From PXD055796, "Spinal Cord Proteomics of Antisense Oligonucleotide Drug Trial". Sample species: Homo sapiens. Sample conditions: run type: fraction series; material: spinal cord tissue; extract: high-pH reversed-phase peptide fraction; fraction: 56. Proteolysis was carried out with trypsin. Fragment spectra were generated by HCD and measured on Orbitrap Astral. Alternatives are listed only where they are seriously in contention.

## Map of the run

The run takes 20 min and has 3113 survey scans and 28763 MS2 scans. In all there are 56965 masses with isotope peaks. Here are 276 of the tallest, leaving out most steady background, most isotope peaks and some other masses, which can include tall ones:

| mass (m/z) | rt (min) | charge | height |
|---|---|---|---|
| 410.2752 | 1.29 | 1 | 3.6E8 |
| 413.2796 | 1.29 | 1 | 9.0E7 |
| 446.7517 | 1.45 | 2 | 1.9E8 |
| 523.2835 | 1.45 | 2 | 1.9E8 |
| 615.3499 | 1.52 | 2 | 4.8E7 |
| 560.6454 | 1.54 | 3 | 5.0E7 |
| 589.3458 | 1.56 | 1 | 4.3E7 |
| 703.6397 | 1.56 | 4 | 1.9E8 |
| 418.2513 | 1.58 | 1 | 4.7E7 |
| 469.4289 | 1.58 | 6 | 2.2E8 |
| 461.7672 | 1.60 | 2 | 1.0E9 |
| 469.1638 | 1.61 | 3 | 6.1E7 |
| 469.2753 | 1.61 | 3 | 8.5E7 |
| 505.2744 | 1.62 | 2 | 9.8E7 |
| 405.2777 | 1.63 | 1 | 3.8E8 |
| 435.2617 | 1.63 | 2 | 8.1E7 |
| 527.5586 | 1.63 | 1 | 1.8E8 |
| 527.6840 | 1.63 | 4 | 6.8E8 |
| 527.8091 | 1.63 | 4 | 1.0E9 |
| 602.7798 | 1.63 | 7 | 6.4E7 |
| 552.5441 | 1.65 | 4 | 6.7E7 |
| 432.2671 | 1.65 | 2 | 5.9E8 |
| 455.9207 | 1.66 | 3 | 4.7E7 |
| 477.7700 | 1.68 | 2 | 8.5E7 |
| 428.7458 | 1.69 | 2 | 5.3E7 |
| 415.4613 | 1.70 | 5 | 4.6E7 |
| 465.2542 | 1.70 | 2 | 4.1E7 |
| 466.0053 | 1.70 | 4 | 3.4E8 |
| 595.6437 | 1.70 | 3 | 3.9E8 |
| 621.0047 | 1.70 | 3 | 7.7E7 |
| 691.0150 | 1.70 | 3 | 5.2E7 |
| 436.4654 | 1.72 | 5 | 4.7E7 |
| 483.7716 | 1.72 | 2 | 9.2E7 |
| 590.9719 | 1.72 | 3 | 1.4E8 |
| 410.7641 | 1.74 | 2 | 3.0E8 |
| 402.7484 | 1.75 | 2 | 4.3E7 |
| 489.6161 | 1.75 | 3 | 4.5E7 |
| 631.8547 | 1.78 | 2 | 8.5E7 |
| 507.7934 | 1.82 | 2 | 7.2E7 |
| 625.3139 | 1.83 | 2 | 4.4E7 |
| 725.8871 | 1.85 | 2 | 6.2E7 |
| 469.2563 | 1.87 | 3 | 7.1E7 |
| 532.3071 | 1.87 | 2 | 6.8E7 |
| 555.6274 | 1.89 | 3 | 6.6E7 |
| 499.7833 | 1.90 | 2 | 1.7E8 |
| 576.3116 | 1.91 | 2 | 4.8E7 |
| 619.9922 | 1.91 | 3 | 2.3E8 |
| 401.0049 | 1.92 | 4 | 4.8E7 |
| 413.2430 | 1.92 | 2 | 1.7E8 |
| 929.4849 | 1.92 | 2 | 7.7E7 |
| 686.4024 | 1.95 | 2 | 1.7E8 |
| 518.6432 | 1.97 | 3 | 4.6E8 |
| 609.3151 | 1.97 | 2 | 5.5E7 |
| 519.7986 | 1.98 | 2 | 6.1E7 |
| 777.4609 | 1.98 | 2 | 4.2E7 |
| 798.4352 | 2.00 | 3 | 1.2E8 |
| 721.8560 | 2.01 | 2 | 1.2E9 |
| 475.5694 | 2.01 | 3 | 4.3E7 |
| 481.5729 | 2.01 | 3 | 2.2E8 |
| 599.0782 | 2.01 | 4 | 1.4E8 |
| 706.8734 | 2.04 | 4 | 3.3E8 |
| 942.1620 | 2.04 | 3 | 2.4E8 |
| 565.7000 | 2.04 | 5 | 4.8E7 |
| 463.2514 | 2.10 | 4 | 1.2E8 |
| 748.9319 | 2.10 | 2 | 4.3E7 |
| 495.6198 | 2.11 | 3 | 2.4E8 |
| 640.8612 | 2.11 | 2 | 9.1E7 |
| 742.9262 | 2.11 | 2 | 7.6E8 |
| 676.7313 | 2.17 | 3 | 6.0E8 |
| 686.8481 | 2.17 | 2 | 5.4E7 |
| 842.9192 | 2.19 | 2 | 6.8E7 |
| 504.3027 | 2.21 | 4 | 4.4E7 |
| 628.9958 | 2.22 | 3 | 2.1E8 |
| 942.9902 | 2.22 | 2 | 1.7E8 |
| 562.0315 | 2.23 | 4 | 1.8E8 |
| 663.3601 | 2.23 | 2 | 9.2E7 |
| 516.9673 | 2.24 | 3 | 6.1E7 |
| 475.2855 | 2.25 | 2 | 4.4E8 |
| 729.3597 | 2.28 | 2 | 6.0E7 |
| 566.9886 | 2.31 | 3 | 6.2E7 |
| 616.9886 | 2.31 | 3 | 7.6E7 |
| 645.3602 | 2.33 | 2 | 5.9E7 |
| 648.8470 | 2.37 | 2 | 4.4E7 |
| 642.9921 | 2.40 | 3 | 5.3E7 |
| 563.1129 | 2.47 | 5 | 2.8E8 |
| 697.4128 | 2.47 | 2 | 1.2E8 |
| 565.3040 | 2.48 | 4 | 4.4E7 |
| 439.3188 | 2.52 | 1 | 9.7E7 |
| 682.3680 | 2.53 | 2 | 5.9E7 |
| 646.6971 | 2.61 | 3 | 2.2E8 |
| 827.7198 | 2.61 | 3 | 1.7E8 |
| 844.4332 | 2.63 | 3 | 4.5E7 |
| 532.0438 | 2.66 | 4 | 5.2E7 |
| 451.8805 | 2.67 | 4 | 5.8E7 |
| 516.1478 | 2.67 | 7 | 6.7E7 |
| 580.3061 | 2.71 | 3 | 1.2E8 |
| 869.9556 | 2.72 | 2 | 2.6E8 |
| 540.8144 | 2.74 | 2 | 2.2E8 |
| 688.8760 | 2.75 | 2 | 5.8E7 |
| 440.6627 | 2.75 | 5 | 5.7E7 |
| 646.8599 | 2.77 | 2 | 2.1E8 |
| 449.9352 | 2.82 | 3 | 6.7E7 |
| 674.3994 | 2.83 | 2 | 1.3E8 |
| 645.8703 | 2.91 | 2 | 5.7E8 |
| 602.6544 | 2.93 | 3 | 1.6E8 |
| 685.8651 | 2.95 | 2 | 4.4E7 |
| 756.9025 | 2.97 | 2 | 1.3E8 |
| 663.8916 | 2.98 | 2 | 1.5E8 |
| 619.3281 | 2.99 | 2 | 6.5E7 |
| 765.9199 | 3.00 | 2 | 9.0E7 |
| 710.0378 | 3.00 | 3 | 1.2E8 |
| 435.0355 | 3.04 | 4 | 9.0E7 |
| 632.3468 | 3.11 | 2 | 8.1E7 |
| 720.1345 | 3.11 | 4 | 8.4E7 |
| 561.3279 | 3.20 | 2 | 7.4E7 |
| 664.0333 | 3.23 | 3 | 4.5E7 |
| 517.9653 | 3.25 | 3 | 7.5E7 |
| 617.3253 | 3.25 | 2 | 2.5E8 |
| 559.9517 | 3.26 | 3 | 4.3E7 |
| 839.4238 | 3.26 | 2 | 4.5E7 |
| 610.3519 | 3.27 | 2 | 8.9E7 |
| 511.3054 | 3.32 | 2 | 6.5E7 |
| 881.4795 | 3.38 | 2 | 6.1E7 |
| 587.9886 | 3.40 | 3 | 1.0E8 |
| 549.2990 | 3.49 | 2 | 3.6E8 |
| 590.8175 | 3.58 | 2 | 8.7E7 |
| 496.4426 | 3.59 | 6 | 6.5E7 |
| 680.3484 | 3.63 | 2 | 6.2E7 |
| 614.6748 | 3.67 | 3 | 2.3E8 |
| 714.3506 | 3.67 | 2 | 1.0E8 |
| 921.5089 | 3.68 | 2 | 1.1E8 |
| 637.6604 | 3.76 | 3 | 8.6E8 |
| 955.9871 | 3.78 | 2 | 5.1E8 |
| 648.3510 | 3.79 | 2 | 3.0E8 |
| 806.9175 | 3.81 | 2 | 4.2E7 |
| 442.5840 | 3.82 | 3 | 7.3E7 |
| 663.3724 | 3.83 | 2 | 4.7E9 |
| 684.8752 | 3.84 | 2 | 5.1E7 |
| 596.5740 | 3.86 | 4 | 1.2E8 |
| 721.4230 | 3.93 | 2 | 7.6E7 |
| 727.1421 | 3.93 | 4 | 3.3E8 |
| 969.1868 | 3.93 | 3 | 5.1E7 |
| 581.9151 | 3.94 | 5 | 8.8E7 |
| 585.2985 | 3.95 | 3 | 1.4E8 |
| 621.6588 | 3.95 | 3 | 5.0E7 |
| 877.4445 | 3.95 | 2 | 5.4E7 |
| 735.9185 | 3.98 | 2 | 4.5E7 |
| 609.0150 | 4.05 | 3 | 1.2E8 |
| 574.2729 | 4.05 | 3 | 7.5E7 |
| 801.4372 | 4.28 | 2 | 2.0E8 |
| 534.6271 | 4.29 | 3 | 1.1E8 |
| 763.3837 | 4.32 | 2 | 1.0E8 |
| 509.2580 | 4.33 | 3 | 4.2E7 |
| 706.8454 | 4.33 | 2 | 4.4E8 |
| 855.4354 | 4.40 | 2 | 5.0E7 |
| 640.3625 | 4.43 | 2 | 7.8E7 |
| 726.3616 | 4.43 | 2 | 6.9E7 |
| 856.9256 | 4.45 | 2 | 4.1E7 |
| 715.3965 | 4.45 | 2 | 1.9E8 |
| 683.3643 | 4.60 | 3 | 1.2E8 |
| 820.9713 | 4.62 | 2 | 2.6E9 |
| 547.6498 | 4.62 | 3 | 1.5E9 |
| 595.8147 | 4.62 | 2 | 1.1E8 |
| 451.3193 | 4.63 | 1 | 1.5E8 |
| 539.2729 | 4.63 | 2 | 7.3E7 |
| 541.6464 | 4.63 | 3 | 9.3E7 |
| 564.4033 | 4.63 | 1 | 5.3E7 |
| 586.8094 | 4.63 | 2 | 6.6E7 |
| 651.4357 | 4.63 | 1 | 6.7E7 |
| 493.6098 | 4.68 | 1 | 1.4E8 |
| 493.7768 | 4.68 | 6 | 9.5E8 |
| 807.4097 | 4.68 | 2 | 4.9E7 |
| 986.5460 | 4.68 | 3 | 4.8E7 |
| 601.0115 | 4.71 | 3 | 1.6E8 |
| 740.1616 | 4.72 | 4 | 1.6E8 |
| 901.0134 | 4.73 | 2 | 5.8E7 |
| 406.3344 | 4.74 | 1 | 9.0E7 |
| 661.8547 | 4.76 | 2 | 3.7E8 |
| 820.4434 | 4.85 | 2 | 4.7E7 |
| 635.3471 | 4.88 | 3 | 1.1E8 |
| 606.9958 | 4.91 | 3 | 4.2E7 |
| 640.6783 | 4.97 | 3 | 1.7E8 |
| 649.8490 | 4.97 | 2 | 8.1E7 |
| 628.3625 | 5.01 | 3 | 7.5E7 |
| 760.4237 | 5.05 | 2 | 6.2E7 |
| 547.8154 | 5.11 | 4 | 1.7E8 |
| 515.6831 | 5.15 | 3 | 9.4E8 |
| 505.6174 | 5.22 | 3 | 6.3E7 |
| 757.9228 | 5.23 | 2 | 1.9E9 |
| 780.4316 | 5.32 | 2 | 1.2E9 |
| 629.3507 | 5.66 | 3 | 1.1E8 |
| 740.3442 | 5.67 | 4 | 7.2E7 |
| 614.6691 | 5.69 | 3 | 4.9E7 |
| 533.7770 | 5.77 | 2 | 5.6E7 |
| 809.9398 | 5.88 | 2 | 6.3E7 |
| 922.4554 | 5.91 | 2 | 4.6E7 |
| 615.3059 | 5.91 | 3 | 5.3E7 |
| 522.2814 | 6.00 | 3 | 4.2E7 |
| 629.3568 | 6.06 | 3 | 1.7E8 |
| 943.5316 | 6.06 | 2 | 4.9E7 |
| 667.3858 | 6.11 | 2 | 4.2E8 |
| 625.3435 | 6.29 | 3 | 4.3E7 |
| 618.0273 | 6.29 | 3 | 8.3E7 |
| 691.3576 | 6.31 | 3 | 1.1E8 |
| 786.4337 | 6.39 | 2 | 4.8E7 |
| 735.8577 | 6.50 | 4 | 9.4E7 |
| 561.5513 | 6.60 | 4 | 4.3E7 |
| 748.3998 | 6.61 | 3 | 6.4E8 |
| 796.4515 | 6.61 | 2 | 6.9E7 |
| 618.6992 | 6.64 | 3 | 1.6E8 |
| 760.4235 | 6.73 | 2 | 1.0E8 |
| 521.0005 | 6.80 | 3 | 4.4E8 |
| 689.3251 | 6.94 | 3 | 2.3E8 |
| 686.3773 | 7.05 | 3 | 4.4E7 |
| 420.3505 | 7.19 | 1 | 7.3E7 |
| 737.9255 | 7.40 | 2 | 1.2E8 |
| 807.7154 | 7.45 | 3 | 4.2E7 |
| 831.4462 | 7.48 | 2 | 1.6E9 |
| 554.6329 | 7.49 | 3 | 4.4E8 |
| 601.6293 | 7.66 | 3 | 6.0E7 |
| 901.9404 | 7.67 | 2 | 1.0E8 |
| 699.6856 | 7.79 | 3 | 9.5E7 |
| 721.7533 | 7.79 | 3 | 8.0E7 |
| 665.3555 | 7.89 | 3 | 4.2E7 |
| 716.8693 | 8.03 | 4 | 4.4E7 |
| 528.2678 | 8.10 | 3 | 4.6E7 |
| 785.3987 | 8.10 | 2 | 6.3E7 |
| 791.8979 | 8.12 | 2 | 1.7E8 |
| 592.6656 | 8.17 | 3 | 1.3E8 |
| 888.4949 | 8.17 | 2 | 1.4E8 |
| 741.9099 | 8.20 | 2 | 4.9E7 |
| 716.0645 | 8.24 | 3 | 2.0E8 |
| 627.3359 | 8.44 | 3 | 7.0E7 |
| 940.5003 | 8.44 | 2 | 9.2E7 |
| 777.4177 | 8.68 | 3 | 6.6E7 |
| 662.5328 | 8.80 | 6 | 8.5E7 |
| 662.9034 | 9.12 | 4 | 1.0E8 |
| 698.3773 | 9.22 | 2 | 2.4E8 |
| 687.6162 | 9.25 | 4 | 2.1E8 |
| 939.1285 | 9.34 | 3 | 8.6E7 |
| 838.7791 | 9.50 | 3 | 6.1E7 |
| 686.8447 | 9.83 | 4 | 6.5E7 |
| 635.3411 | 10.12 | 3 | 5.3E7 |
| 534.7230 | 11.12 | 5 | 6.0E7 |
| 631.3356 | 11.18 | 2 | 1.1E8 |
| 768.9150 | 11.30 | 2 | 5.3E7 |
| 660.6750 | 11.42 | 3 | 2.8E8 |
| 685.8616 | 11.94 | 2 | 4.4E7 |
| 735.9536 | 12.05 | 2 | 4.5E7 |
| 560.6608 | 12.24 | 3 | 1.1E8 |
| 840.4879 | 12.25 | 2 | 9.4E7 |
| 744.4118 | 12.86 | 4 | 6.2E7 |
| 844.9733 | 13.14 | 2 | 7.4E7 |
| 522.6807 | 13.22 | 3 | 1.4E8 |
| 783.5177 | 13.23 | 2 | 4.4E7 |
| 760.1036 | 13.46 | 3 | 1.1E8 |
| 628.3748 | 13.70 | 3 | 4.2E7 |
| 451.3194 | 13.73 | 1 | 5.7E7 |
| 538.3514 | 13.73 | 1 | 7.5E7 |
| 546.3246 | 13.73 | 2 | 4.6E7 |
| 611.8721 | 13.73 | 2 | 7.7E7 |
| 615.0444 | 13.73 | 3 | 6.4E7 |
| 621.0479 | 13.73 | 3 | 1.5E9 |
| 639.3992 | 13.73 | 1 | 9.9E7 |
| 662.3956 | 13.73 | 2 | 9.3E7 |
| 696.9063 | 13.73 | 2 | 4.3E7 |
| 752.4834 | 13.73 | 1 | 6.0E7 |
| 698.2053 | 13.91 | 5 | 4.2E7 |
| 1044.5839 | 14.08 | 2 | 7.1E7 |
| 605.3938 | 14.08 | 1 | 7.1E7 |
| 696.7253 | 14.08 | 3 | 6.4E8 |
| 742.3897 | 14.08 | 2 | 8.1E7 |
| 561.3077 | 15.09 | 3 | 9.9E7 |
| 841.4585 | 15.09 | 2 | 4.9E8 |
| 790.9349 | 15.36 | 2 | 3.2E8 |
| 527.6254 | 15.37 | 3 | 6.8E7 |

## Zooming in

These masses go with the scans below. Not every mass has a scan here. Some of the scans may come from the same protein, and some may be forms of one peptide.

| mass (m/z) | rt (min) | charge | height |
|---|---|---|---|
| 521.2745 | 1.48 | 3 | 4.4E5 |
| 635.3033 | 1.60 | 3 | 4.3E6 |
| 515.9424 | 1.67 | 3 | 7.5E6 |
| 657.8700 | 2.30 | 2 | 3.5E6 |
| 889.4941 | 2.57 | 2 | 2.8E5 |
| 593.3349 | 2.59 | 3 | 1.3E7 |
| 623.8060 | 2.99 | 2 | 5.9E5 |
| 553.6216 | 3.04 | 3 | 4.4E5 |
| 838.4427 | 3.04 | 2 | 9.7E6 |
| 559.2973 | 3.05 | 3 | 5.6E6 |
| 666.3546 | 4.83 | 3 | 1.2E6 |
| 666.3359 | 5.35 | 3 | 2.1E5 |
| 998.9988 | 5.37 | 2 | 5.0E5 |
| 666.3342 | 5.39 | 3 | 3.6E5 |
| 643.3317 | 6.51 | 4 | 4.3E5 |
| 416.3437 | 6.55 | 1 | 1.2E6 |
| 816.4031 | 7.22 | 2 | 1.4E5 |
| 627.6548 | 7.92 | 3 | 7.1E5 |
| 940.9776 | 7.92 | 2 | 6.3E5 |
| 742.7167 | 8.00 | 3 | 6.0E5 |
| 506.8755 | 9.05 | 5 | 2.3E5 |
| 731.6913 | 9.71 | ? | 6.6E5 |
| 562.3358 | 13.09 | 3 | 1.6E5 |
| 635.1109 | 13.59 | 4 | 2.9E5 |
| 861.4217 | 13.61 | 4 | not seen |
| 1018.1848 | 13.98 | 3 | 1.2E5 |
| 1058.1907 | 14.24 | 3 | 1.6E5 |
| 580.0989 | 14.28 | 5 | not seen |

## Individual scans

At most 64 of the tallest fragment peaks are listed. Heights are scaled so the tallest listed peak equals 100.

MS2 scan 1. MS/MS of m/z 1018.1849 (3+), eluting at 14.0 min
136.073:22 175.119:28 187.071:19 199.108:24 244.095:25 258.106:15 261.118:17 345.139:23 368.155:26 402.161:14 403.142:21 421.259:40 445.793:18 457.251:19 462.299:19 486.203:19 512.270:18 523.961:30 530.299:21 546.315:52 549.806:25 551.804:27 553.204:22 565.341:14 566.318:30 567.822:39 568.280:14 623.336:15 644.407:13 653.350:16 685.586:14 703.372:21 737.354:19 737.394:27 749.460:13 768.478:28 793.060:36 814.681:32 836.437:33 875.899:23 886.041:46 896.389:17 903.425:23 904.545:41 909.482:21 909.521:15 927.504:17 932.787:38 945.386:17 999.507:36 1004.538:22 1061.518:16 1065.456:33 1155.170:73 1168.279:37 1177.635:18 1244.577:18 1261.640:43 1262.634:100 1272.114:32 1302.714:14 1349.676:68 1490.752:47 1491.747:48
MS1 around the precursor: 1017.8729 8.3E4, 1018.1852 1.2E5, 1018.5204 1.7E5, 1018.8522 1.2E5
Top hit: (tmtpro)-R(cit)LSLESEGAGEGAAASPELSALEEAFR - 0.40
Peak labels: 1491.747: b(12)+, 1490.752: y(14)+, 1261.640: y(11)+, 904.545: b(5)+, 175.119: y(1)+, 551.804: b(7)-H2O++, 737.354: y(14)-NH3++, 462.299: b(1)+, 1177.635: b(8)+, 653.350: b(10)++, 644.407: b(3)-H2O+

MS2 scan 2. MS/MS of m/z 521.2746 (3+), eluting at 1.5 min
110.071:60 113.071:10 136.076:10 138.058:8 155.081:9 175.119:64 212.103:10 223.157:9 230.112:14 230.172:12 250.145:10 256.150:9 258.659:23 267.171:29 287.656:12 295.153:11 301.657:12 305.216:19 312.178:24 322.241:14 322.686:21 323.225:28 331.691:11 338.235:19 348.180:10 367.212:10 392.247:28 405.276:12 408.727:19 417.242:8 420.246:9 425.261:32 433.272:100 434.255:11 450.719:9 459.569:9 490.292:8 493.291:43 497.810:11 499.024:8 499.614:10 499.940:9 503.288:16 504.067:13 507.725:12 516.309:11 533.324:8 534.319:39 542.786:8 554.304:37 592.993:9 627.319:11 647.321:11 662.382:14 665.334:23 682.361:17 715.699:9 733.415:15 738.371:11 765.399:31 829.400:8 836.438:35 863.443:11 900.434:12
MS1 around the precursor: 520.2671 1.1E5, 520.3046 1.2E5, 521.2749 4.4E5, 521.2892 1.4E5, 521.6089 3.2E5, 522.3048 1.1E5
Top hit: (tmtpro)-QTQAM(ox)QELHR - 0.99
Peak labels: 433.272: b(1)+, 175.119: y(1)+, 110.071: imm H, 534.319: b(2)+, 554.304: y(4)+, 836.438: y(7)-CH4SO+, 425.261: y(3)+, 765.399: y(6)-CH4SO+, 312.178: y(2)+, 665.334: y(5)-NH3+, 305.216: whole tag, 682.361: y(5)+, 733.415: b(4)+, 230.112: internal TQ, 662.382: b(3)+, 405.276: a(1)+, 900.434: y(7)+, 516.309: b(2)-H2O+, 295.153: y(2)-NH3+, 212.103: internal TQ-H2O, 499.940: parent-CH4SO+++, 450.719: y(7)++, 829.400: y(6)+

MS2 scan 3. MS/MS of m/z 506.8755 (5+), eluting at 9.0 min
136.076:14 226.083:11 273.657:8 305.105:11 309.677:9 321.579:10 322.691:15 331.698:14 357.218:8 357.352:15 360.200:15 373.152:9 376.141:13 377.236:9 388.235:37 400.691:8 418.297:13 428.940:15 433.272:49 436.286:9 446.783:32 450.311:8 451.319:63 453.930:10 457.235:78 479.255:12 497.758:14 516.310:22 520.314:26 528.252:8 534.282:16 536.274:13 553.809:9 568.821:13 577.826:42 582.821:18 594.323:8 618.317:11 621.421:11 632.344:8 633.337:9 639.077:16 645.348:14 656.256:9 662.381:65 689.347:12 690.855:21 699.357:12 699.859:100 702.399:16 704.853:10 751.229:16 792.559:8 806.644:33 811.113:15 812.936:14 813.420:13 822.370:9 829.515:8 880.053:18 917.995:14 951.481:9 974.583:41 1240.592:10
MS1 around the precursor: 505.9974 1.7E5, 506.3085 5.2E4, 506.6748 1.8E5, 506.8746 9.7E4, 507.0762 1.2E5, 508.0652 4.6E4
Top hit: (tmtpro)-AGTQIENIDEDFRDGLK(tmtpro) isolated at M+1 - 0.99
Peak labels: 699.859: y(9)++, 662.381: b(4)+, 451.319: y(1)+, 433.272: b(2)+, 577.826: y(7)++, 446.783: y(5)++, 520.314: y(6)++, 516.310: b(3)-H2O+, 690.855: y(9)-H2O++, 645.348: b(4)-NH3+, 813.420: y(11)++, 568.821: y(7)-H2O++, 621.421: y(3)+, 633.337: y(8)-H2O++

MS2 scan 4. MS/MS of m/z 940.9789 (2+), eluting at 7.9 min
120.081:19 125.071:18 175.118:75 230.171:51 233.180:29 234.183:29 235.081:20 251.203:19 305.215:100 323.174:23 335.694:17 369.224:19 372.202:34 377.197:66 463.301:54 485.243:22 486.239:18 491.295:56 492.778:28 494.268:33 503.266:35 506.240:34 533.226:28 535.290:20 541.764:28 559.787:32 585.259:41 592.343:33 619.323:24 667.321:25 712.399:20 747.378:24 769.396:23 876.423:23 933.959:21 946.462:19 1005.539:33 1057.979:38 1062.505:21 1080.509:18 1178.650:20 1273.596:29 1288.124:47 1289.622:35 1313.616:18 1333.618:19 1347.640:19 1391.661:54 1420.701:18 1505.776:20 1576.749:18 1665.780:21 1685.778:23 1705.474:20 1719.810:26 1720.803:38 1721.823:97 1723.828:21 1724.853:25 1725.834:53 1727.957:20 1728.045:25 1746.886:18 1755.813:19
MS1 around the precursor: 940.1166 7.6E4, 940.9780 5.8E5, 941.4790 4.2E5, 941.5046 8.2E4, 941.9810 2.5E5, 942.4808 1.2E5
Top hit: (tmtpro)-WTQGEVEQLEMAR - 0.99
Peak labels: 305.215: whole tag, 175.118: y(1)+, 377.197: y(3)+, 491.295: b(1)+, 463.301: a(1)+, 1289.622: y(11)+, 506.240: y(4)+, 592.343: b(2)+, 1005.539: b(6)+, 619.323: y(5)+, 747.378: y(6)+, 876.423: y(7)+

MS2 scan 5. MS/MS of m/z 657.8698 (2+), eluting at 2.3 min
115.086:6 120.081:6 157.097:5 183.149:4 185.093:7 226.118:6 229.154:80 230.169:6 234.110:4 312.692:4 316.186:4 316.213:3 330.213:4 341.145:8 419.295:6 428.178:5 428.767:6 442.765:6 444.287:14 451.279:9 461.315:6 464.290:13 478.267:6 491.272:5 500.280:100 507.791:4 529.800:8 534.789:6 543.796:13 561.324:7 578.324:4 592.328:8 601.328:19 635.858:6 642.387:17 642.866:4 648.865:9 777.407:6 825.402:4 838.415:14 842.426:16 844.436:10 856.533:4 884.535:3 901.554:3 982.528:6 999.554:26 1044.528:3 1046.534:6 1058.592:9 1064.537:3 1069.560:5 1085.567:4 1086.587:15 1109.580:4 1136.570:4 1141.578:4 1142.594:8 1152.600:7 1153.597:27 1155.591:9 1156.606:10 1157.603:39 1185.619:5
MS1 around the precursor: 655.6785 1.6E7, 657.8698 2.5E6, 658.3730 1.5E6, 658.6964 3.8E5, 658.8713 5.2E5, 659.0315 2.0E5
Top hit: (tmtpro)-RPTPQDSPI - 0.95
Peak labels: 500.280: b(6)++, 229.154: y(2)+, 999.554: b(6)+, 642.387: b(3)-NH3+, 1086.587: b(7)+, 543.796: b(7)++, 648.865: parent-H2O++, 1058.592: a(7)+, 341.145: internal PQD, 592.328: b(8)++, 185.093: internal SP, 226.118: internal PQ, 461.315: b(1)+, 534.789: b(7)-H2O++, 982.528: b(6)-NH3+, 442.765: b(5)++, 428.178: internal PQDS, 491.272: b(6)-H2O++, 157.097: internal SP-CO, 1069.560: b(7)-NH3+, 316.186: y(3)+, 856.533: a(5)+, 884.535: b(5)+

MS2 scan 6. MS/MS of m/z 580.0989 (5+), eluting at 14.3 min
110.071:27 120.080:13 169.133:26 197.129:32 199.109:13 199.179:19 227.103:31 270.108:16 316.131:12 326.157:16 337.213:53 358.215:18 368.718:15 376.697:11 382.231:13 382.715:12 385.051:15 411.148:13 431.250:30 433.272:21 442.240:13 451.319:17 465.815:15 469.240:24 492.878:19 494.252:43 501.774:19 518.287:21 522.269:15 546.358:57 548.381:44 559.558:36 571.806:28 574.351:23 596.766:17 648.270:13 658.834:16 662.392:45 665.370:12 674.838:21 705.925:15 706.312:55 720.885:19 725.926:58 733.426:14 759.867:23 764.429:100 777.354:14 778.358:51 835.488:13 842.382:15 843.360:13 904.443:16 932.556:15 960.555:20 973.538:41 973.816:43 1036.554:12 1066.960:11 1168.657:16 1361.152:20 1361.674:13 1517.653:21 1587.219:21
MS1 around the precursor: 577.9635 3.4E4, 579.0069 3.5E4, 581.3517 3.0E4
Top hit: (tmtpro)-LSLESEGAGEGAAASPELSALEEAFR isolated at M+1 - 0.55 / (tmtpro)-EAPGPEPAAAAVGSSM(ox)SGEGRSEK(tmtpro) - 0.05
Different peptides fit this precursor.
Peak labels, taking the likeliest candidate: 674.838: y(12)++, 904.443: y(8)-H2O+, 326.157: y(5)++, 522.269: y(4)+, 120.080: imm F

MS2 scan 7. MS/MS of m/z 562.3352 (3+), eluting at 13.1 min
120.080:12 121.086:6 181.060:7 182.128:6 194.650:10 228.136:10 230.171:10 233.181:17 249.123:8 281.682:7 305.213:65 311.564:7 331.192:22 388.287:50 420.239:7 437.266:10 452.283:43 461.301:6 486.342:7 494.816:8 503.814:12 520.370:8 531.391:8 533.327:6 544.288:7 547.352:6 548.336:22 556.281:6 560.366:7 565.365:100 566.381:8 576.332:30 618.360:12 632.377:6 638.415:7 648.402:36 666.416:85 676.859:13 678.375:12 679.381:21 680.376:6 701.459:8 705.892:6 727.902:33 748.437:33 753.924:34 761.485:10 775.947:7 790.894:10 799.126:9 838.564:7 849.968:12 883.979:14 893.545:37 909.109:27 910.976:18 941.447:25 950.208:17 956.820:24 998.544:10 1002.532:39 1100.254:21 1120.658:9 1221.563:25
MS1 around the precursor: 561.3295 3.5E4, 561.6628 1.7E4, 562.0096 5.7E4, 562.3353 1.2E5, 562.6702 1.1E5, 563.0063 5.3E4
Top hit: (tmtpro)-M(ox)NLIQSLNK(tmtpro) - 0.90
Peak labels: 565.365: y(2)+, 893.545: y(5)+, 548.336: y(2)-NH3+, 679.381: b(3)+, 503.814: y(6)++, 1120.658: b(7)+, 494.816: y(6)-H2O++, 560.366: y(7)++

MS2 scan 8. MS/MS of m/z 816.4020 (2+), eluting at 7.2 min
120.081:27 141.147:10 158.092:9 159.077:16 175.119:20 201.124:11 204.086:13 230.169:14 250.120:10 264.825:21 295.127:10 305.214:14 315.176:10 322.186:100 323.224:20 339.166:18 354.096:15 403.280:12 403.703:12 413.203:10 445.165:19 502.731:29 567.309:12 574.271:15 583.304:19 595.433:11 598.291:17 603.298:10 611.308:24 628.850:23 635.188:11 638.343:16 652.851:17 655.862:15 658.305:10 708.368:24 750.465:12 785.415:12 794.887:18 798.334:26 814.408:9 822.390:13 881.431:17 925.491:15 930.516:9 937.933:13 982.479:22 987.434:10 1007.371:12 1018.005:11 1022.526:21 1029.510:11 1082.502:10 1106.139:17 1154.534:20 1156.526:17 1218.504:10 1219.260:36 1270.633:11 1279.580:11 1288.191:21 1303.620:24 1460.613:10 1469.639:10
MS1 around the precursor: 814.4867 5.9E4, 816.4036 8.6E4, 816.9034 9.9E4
Top hit: unidentified

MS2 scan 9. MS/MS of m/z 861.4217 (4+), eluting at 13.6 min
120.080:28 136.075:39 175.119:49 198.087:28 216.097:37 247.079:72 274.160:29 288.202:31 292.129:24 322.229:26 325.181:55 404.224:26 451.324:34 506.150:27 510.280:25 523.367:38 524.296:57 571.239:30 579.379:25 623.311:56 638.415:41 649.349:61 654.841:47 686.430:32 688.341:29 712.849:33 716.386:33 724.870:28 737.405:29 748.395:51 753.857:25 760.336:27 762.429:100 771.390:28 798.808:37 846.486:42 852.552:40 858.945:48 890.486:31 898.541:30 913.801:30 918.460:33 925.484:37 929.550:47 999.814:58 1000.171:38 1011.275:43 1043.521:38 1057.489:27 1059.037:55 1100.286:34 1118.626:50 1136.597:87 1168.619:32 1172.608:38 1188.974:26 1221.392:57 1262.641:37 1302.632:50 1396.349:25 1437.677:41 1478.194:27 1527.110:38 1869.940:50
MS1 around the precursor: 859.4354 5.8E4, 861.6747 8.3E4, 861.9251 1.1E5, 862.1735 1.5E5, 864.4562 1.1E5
Top hit: (tmtpro)-SQELQSQISQC(cam)NNALENSEELLEFATR - 0.60
Peak labels: 762.429: b(4)+, 649.349: b(3)+, 623.311: y(5)+, 175.119: y(1)+, 1437.677: y(12)+, 890.486: b(5)+, 120.080: imm F

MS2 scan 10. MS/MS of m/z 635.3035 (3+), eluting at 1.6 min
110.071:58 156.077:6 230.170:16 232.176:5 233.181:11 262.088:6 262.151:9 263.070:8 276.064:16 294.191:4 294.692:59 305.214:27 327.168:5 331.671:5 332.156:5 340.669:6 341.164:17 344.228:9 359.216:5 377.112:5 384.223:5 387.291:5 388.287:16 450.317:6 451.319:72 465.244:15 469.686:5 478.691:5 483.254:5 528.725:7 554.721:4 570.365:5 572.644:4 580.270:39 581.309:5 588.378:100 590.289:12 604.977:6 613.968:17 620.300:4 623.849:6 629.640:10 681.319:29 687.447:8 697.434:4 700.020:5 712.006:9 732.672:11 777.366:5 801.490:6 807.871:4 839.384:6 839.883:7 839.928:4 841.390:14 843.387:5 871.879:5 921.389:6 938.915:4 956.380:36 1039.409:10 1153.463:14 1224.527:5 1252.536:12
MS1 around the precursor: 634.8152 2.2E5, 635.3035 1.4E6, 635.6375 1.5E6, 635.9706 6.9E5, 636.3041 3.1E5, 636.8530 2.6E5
Top hit: (tmtpro)-C(cam)DTC(cam)DM(ox)NVHK(tmtpro) - 0.99
Peak labels: 588.378: y(2)+, 451.319: y(1)+, 294.692: y(2)++, 110.071: imm H, 580.270: b(2)+, 956.380: b(5)+, 681.319: b(3)+, 305.214: whole tag, 613.968: parent-CH4SO+++, 276.064: internal C(cam)D, 465.244: b(1)+, 1153.463: b(7)-CH4SO+, 1039.409: b(6)-CH4SO+, 344.228: y(3)++, 687.447: y(3)+, 263.070: internal DM(ox), 262.088: internal TC(cam), 801.490: y(4)+, 377.112: internal DTC(cam), 570.365: y(2)-H2O+

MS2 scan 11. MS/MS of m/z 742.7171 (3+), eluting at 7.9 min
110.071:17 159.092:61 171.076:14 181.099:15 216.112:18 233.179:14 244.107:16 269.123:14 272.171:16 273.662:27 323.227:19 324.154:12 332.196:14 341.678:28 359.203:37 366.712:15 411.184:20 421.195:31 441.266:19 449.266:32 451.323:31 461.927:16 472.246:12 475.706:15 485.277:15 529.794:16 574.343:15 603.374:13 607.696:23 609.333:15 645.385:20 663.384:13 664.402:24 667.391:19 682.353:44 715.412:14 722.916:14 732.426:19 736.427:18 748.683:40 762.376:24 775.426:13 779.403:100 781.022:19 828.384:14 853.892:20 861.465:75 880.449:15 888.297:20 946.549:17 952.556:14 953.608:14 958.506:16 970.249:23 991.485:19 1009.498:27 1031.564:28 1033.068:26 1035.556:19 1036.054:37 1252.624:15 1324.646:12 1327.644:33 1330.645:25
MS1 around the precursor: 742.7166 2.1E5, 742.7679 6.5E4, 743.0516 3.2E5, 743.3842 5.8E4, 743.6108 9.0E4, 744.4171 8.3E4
Top hit: (tmtpro)-GSPVSEIGWETPPPESPR - 0.99
Peak labels: 779.403: y(7)+, 861.465: b(6)+, 159.092: imm W, 682.353: y(6)+, 359.203: y(3)+, 449.266: b(2)+, 1031.564: b(8)+, 341.678: y(6)++, 1009.498: y(9)+, 762.376: y(7)-NH3+, 645.385: b(4)+, 411.184: internal PPES, 732.426: b(5)+, 991.485: y(9)-H2O+, 272.171: y(2)+, 880.449: y(8)+, 324.154: internal PPE

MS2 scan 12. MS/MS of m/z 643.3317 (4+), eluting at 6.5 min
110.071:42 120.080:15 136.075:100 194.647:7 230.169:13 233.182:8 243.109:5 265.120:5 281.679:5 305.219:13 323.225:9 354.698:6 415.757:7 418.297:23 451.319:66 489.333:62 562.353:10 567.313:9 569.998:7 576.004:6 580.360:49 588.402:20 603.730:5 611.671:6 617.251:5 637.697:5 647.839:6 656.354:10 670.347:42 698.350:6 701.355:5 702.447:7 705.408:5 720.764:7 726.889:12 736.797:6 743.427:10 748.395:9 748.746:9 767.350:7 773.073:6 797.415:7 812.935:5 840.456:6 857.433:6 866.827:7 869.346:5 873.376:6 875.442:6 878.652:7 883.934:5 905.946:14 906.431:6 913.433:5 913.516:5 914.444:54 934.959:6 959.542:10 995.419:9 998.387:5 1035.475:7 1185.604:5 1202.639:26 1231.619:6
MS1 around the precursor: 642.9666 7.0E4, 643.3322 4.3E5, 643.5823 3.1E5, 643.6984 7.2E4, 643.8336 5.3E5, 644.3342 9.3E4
Top hit: (tmtpro)-LAVNQENEHLMEDYEK(tmtpro) - 0.99
Peak labels: 136.075: imm Y, 451.319: y(1)+, 489.333: b(2)+, 914.444: b(13)++, 580.360: y(2)+, 670.347: b(9)++, 110.071: imm H, 1202.639: b(8)+, 418.297: b(1)+, 588.402: b(3)+, 726.889: b(10)++, 743.427: y(3)+, 562.353: y(2)-H2O+, 959.542: b(6)+, 702.447: b(4)+, 857.433: parent+++, 1231.619: y(7)+, 281.679: y(2)-H2O++, 1185.604: b(8)-NH3+, 243.109: internal NQ

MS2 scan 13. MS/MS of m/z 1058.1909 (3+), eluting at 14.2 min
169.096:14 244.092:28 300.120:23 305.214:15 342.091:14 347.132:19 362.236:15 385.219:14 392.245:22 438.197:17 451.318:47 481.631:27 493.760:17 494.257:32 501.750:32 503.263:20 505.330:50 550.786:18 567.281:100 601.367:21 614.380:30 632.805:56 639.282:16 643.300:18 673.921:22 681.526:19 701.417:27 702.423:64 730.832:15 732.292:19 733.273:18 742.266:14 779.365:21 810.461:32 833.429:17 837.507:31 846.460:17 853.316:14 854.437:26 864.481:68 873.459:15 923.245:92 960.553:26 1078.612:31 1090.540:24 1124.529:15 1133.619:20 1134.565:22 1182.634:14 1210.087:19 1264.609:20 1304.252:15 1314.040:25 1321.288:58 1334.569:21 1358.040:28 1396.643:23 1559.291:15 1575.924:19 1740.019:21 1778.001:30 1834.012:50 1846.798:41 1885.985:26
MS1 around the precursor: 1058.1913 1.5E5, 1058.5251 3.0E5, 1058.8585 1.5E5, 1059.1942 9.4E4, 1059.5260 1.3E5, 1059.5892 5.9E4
Top hit: (tmtpro)-SLPGESEEMMEEVDQVTLYSYK(tmtpro) - 0.90
Peak labels: 864.481: y(4)+, 505.330: b(2)+, 451.318: y(1)+, 1078.612: y(6)+, 614.380: y(2)+, 701.417: y(3)+, 392.245: b(1)+, 1264.609: b(9)+, 846.460: y(4)-H2O+, 305.214: whole tag

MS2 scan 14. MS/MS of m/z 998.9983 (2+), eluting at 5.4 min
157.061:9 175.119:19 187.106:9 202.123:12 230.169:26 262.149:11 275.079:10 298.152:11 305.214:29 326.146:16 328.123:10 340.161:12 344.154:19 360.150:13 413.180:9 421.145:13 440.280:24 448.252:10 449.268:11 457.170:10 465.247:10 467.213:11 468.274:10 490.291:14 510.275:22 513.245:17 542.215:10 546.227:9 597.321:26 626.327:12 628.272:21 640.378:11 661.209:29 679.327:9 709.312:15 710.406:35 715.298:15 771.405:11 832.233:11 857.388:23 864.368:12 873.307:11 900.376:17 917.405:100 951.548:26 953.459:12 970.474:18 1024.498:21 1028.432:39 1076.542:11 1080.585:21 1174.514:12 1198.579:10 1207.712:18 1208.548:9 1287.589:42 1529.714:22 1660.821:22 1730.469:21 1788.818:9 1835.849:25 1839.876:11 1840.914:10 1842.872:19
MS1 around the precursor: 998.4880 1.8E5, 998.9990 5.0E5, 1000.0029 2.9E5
Top hit: (tmtpro)-YELLQEPGGGGSGGESR - 0.99
Peak labels: 917.405: y(11)+, 1287.589: y(14)+, 1028.432: y(12)-H2O+, 710.406: b(3)+, 305.214: whole tag, 951.548: b(5)+, 597.321: b(2)+, 440.280: a(1)+, 1529.714: y(16)+, 1080.585: b(6)+, 175.119: y(1)+, 900.376: y(11)-NH3+, 326.146: internal PGGGG, 1174.514: y(13)+, 262.149: y(2)+, 468.274: b(1)+, 413.180: internal PGGGGS

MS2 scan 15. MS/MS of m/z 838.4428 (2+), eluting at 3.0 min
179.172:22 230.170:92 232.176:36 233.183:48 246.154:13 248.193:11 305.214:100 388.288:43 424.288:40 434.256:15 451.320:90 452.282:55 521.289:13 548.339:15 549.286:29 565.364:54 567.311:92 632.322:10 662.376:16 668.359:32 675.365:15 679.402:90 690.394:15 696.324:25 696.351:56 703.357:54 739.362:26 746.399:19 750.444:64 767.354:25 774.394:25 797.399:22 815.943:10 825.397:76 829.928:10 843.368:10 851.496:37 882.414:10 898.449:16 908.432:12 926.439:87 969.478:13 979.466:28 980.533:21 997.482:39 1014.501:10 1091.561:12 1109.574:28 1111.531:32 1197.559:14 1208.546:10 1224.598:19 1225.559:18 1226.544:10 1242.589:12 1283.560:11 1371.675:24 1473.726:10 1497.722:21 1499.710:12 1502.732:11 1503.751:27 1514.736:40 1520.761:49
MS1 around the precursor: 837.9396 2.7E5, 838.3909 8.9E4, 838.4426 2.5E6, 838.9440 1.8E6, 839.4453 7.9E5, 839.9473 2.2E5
Top hit: (tmtpro)-FDEETANNK(tmtpro) - 0.99
Peak labels: 305.214: whole tag, 567.311: b(2)+, 679.402: y(3)+, 451.320: y(1)+, 926.439: b(5)+, 825.397: b(4)+, 750.444: y(4)+, 696.351: b(3)+, 452.282: b(1)+, 565.364: y(2)+, 424.288: a(1)+, 997.482: b(6)+, 851.496: y(5)+, 1111.531: b(7)+, 668.359: a(3)+, 1109.574: y(7)+, 979.466: b(6)-H2O+, 797.399: a(4)+, 980.533: y(6)+, 1224.598: y(8)+, 1225.559: b(8)+, 662.376: y(3)-NH3+, 898.449: a(5)+, 548.339: y(2)-NH3+, 908.432: b(5)-H2O+, 1091.561: y(7)-H2O+, 1208.546: b(8)-NH3+, 829.928: parent-NH3++

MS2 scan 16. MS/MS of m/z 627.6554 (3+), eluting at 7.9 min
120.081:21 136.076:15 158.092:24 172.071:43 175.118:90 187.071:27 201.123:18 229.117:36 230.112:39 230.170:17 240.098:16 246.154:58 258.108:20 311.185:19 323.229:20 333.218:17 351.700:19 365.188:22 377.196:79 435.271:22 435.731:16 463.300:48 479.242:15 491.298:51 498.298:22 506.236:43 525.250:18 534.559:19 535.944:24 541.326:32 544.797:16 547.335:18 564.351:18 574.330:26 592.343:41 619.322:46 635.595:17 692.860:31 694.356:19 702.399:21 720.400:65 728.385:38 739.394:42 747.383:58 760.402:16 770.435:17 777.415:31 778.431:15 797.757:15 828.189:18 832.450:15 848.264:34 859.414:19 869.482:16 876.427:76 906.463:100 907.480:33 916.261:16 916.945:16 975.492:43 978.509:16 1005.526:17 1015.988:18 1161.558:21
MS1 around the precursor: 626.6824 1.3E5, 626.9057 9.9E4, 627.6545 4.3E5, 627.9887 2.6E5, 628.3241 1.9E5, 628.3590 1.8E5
Same neutral mass as scan 4, in a different charge state and at about the same time. Shared peaks include scan 4's b(2)+, b(6)+, y(1)+, y(3)+, y(4)+, y(5)+, y(6)+ and y(7)+.
Top hit: (tmtpro)-WTQGEVEQLEMAR - 0.99
Peak labels: 906.463: b(5)+, 175.118: y(1)+, 377.196: y(3)+, 876.427: y(7)+, 720.400: b(3)+, 747.383: y(6)+, 246.154: y(2)+, 491.298: b(1)+, 463.300: a(1)+, 619.322: y(5)+, 506.236: y(4)+, 975.492: y(8)+, 592.343: b(2)+, 230.112: internal TQ, 229.117: internal EV, 777.415: b(4)+, 187.071: internal GE, 574.330: b(2)-H2O+, 158.092: y(1)-NH3+, 365.188: y(6)-H2O++, 702.399: b(3)-H2O+, 1161.558: y(10)+, 258.108: internal EQ, 859.414: y(7)-NH3+, 201.123: internal EV-CO, 564.351: a(2)+, 1005.526: b(6)+, 240.098: internal EQ-H2O, 760.402: b(4)-NH3+, 479.242: y(8)-H2O++

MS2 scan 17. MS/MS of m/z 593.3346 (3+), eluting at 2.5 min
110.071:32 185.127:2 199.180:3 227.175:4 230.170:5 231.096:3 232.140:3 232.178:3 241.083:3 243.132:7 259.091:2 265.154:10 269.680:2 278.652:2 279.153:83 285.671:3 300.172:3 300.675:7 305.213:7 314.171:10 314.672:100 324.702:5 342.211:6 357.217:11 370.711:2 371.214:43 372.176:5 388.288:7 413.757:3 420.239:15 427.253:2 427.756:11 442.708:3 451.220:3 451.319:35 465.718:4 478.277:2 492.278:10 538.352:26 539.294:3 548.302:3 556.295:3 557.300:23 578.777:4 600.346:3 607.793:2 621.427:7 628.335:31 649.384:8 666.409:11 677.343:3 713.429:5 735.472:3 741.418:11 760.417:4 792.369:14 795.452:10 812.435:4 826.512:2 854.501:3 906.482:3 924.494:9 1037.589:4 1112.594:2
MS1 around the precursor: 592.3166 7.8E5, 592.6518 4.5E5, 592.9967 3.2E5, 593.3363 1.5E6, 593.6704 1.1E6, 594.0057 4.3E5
Top hit: (tmtpro)-DHALLEEQSK(tmtpro) - 0.99
Peak labels: 314.672: b(3)++, 279.153: b(2)++, 371.214: b(4)++, 451.319: y(1)+, 110.071: imm H, 628.335: b(3)+, 538.352: y(2)+, 557.300: b(2)+, 420.239: b(1)+, 427.756: b(5)++, 666.409: y(3)+, 741.418: b(4)+, 795.452: y(4)+, 492.278: b(6)++, 924.494: y(5)+, 649.384: y(3)-NH3+, 243.132: internal LE, 305.213: whole tag, 713.429: a(4)+, 324.702: y(3)-H2O++, 372.176: internal LEE, 227.175: internal LL, 241.083: internal EE-H2O, 539.294: b(2)-H2O+, 600.346: a(3)+, 854.501: b(5)+, 906.482: y(5)-H2O+, 231.096: internal EE-CO, 199.180: internal LL-CO, 259.091: internal EE, 185.127: internal AL, 1112.594: b(7)+, 826.512: a(5)+, 269.680: y(2)++, 427.253: internal ALLE
Probable second peptide in the scan: (tmtpro)-ENEDHLNGLK(tmtpro) [z=3] - 548.302: b(2)+, 621.427: y(3)+, 677.343: b(3)+, 735.472: y(4)+, 792.369: b(4)+

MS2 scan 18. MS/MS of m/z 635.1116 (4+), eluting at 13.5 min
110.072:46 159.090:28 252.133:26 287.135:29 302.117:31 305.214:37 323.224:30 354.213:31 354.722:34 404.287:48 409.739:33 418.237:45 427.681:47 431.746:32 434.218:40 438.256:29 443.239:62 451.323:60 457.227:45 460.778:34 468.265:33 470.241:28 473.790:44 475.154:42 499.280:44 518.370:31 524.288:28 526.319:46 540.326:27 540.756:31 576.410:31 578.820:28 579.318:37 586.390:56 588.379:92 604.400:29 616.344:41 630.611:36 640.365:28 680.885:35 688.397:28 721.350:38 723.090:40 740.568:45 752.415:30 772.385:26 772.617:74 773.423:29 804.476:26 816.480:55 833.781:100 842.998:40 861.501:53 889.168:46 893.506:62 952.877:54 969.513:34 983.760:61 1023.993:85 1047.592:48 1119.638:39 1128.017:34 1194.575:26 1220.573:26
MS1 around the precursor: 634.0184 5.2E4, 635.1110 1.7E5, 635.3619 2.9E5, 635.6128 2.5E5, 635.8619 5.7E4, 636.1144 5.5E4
Top hit: (tmtpro)-VLSMTGVGQTLVWC(cam)LHK(tmtpro) - 0.99
Peak labels: 588.379: y(2)+, 893.506: b(6)+, 451.323: y(1)+, 586.390: b(3)-H2O+, 861.501: y(4)+, 1047.592: y(5)+, 404.287: b(1)+, 110.072: imm H, 305.214: whole tag, 630.611: parent-H2O++++, 680.885: y(8)++, 576.410: a(3)+, 287.135: internal GQT, 773.423: y(10)++, 604.400: b(3)+, 159.090: imm W, 524.288: y(5)++

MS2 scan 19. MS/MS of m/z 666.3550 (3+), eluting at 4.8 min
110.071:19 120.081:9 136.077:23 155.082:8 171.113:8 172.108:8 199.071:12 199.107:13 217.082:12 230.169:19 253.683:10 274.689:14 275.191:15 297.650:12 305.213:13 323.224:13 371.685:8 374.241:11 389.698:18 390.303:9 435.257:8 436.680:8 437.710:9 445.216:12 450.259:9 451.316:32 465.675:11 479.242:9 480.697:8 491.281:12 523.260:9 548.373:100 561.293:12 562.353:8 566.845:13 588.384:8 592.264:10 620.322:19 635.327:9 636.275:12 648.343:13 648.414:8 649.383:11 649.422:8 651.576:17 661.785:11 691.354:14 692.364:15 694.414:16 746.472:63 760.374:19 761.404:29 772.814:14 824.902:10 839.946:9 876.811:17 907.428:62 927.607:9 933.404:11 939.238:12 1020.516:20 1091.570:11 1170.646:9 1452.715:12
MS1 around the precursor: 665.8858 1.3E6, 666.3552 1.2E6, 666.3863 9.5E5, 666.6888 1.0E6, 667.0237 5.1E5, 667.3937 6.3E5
Top hit: (tmtpro)-ADEASELAC(cam)PTPK(tmtpro) - 0.99
Peak labels: 548.373: y(2)+, 746.472: y(4)+, 907.428: b(6)+, 451.316: y(1)+, 1020.516: b(7)+, 760.374: b(5)-H2O+, 620.322: b(3)+, 274.689: y(2)++, 691.354: b(4)+, 305.213: whole tag, 491.281: b(2)+, 1091.570: b(8)+, 649.422: y(3)+

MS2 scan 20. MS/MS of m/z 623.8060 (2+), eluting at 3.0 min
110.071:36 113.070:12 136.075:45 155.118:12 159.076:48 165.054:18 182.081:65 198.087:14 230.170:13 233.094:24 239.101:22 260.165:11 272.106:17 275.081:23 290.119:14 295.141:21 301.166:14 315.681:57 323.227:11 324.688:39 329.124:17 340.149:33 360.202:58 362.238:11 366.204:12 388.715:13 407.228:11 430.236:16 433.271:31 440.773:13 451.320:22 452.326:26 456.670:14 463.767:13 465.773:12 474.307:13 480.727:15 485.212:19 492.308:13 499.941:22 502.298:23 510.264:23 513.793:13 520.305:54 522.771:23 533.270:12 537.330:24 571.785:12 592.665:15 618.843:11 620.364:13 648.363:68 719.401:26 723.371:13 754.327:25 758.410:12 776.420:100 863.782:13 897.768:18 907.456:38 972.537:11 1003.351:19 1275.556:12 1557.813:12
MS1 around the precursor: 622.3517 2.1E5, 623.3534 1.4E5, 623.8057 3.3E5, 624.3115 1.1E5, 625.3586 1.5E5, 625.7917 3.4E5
Top hit: (tmtpro)-GASQAGMTGY - 0.99
Peak labels: 776.420: b(6)+, 648.363: b(4)+, 182.081: y(1)+, 520.305: b(3)+, 136.075: imm Y, 907.456: b(7)+, 340.149: y(3)+, 433.271: b(2)+, 719.401: b(5)+, 502.298: b(3)-H2O+, 239.101: y(2)+, 272.106: internal GMT-H2O, 290.119: internal GMT, 620.364: a(4)+, 492.308: a(3)+, 758.410: b(6)-H2O+, 362.238: b(1)+

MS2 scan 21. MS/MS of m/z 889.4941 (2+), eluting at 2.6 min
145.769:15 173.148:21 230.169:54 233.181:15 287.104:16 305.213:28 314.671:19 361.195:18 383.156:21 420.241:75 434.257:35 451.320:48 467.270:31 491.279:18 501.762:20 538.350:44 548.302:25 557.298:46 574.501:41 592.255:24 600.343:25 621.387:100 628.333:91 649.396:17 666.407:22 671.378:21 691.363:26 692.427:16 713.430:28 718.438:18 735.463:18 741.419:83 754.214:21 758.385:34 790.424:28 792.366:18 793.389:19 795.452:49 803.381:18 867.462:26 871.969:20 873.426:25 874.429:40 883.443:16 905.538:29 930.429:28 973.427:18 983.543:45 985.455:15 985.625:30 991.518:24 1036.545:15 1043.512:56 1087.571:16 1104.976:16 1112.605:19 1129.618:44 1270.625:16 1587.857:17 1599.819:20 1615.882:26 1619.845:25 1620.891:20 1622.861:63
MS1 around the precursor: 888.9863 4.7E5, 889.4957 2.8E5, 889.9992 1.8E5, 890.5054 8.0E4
Same neutral mass as scan 17, in a different charge state and at about the same time. The peaks in common include scan 17's b(1)+, b(2)+, b(3)+, b(4)+, y(1)+, y(2)+, y(3)+ and y(4)+.
Top hit: (tmtpro)-DHALLEEQSK(tmtpro) - 0.90
Peak labels: 628.333: b(3)+, 741.419: b(4)+, 420.241: b(1)+, 795.452: y(4)+, 451.320: y(1)+, 557.298: b(2)+, 983.543: b(6)+, 538.350: y(2)+, 305.213: whole tag, 600.343: a(3)+, 666.407: y(3)+, 671.378: y(9)-NH3++

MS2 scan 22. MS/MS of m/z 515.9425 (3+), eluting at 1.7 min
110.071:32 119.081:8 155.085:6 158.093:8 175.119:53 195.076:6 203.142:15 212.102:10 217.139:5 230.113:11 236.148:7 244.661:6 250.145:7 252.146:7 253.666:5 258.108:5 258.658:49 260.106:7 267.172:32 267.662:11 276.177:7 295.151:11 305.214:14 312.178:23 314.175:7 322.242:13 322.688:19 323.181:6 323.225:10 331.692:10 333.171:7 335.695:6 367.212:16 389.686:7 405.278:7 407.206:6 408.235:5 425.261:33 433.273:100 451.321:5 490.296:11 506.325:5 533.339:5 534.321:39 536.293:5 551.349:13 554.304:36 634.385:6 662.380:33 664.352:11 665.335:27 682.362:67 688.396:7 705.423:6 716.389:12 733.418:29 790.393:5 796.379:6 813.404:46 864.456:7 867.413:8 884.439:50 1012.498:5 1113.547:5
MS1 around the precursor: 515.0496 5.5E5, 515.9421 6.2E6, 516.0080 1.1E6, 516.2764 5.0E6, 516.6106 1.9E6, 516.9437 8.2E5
Against scan 2, this peptide measures about 16.00 Da lighter. Shared peaks include scan 2's b(2)+, b(3)+, b(4)+, y(1)+, y(2)+, y(3)+, y(4)+ and y(5)+. Shifted by that mass: scan 2's y(6)+ to 813.404, y(7)+ to 884.439.
Top hit: (tmtpro)-QTQAMQELHR - 0.99
Peak labels: 433.273: b(1)+, 682.362: y(5)+, 175.119: y(1)+, 884.439: y(7)+, 813.404: y(6)+, 534.321: b(2)+, 554.304: y(4)+, 425.261: y(3)+, 662.380: b(3)+, 110.071: imm H, 733.418: b(4)+, 665.335: y(5)-NH3+, 312.178: y(2)+, 305.214: whole tag, 716.389: b(4)-NH3+, 295.151: y(2)-NH3+, 230.113: internal TQ, 664.352: y(5)-H2O+, 212.102: internal TQ-H2O, 158.093: y(1)-NH3+, 867.413: y(7)-NH3+, 405.278: a(1)+, 260.106: internal MQ, 864.456: b(5)+, 333.171: y(5)-NH3++, 634.385: a(3)+, 705.423: a(4)+, 796.379: y(6)-NH3+, 407.206: y(6)++, 1012.498: y(8)+, 258.108: internal QE, 536.293: y(4)-H2O+, 1113.547: y(9)+, 506.325: a(2)+, 408.235: y(3)-NH3+

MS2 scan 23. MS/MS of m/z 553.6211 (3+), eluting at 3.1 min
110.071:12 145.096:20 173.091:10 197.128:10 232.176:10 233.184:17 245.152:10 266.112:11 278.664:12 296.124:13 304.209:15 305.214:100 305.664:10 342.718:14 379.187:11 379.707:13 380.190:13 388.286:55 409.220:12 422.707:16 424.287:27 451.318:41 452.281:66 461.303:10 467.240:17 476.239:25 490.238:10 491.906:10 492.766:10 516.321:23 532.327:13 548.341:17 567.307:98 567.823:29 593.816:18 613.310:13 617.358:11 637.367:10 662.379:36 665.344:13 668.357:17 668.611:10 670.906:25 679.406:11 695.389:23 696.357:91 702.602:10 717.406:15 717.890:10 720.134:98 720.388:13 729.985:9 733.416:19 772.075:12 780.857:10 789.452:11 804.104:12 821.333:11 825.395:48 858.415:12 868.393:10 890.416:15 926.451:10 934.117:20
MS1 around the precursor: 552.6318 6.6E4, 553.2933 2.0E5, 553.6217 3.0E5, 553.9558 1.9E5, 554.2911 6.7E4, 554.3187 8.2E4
Against scan 15, this peptide measures about 17.03 Da lighter. The peaks in common include that scan's b(1)+, b(2)+, b(3)+, b(4)+, b(5)+ and y(1)+. Shifted by that mass: scan 15's y(2)+ to 548.341, y(3)+ to 662.379, y(4)+ to 733.416.
Top hit: (tmtpro)-FDEETANN(-nh3)K(tmtpro) - 0.65 / (tmtpro)-FDEETAN(-nh3)NK(tmtpro) - 0.05
Localization is not certain.
Peak labels, taking the likeliest candidate: 305.214: whole tag, 567.307: b(2)+, 696.357: b(3)+, 452.281: b(1)+, 825.395: b(4)+, 451.318: y(1)+, 662.379: y(3)+, 424.287: a(1)+, 733.416: y(4)+, 548.341: y(2)+, 668.357: a(3)+, 409.220: y(5)-NH3++, 926.451: b(5)+

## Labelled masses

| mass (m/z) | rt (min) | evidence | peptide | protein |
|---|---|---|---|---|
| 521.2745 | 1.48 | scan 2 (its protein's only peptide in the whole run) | (tmtpro)-QTQAM(ox)QELHR | GIMAP4 (rests on one peptide) |
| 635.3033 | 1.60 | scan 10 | (tmtpro)-C(cam)DTC(cam)DM(ox)NVHK(tmtpro) | PRKCA |
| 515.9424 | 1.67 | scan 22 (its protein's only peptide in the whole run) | (tmtpro)-QTQAMQELHR | GIMAP4 (rests on one peptide) |
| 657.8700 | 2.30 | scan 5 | (tmtpro)-RPTPQDSPI | FASN |
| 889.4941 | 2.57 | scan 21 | (tmtpro)-DHALLEEQSK(tmtpro) | ACTN4 |
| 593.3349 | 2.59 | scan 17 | (tmtpro)-DHALLEEQSK(tmtpro) | ACTN4 |
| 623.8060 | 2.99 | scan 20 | (tmtpro)-GASQAGMTGY | TAGLN3 (or a close relative) |
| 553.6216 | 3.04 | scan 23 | (tmtpro)-FDEETANN(-nh3)K(tmtpro) (uncertain) | TMOD2, if the peptide is right |
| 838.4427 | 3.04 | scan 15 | (tmtpro)-FDEETANNK(tmtpro) | TMOD2 |
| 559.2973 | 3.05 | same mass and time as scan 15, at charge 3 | (tmtpro)-FDEETANNK(tmtpro) | TMOD2 |
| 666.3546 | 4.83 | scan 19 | (tmtpro)-ADEASELAC(cam)PTPK(tmtpro) | FASN |
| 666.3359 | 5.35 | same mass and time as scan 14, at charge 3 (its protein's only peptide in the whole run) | (tmtpro)-YELLQEPGGGGSGGESR | PCDH7 (rests on one peptide) |
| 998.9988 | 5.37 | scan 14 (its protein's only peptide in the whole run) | (tmtpro)-YELLQEPGGGGSGGESR | PCDH7 (rests on one peptide) |
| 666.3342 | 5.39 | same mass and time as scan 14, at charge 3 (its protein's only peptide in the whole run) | (tmtpro)-YELLQEPGGGGSGGESR | PCDH7 (rests on one peptide) |
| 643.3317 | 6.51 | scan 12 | (tmtpro)-LAVNQENEHLMEDYEK(tmtpro) | ACTN4 |
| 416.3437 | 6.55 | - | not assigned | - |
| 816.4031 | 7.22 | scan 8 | not assigned | - |
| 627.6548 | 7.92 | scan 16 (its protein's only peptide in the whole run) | (tmtpro)-WTQGEVEQLEMAR | WWC1 (rests on one peptide) |
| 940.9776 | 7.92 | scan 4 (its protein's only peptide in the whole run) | (tmtpro)-WTQGEVEQLEMAR | WWC1 (rests on one peptide) |
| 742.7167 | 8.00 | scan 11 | (tmtpro)-GSPVSEIGWETPPPESPR | SNTB1 |
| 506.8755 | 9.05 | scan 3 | (tmtpro)-AGTQIENIDEDFRDGLK(tmtpro) isolated at M+1 | ACTN4 |
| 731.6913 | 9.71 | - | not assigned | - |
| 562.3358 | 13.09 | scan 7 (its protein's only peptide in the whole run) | (tmtpro)-M(ox)NLIQSLNK(tmtpro) | ZNF618 (rests on one peptide) |
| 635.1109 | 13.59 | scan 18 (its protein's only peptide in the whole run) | (tmtpro)-VLSMTGVGQTLVWC(cam)LHK(tmtpro) | GCHFR (rests on one peptide) |
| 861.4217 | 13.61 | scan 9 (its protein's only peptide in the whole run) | (tmtpro)-SQELQSQISQC(cam)NNALENSEELLEFATR (uncertain) | FSD1L, if the peptide is right (rests on one peptide) |
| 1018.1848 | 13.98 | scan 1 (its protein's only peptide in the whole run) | (tmtpro)-R(cit)LSLESEGAGEGAAASPELSALEEAFR (only a guess) | TPPP, if the peptide is right (rests on one peptide) |
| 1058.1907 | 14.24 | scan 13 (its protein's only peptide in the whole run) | (tmtpro)-SLPGESEEMMEEVDQVTLYSYK(tmtpro) | ITIH2 (rests on one peptide) |
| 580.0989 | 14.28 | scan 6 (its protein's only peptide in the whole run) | (tmtpro)-LSLESEGAGEGAAASPELSALEEAFR isolated at M+1 (uncertain) | TPPP, if the peptide is right (rests on one peptide) |

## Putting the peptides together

- Scans 3, 12, 17 and 21: 3 peptides of Alpha-actinin-4 (ACTN4, O43707). These scans cover residues 67-83, 285-300 and 634-643 of its 911 residues.
- Scans 5 and 19: 2 peptides of Fatty acid synthase (FASN, P49327). These scans cover residues 1405-1413 and 2194-2206 of its 2511 residues.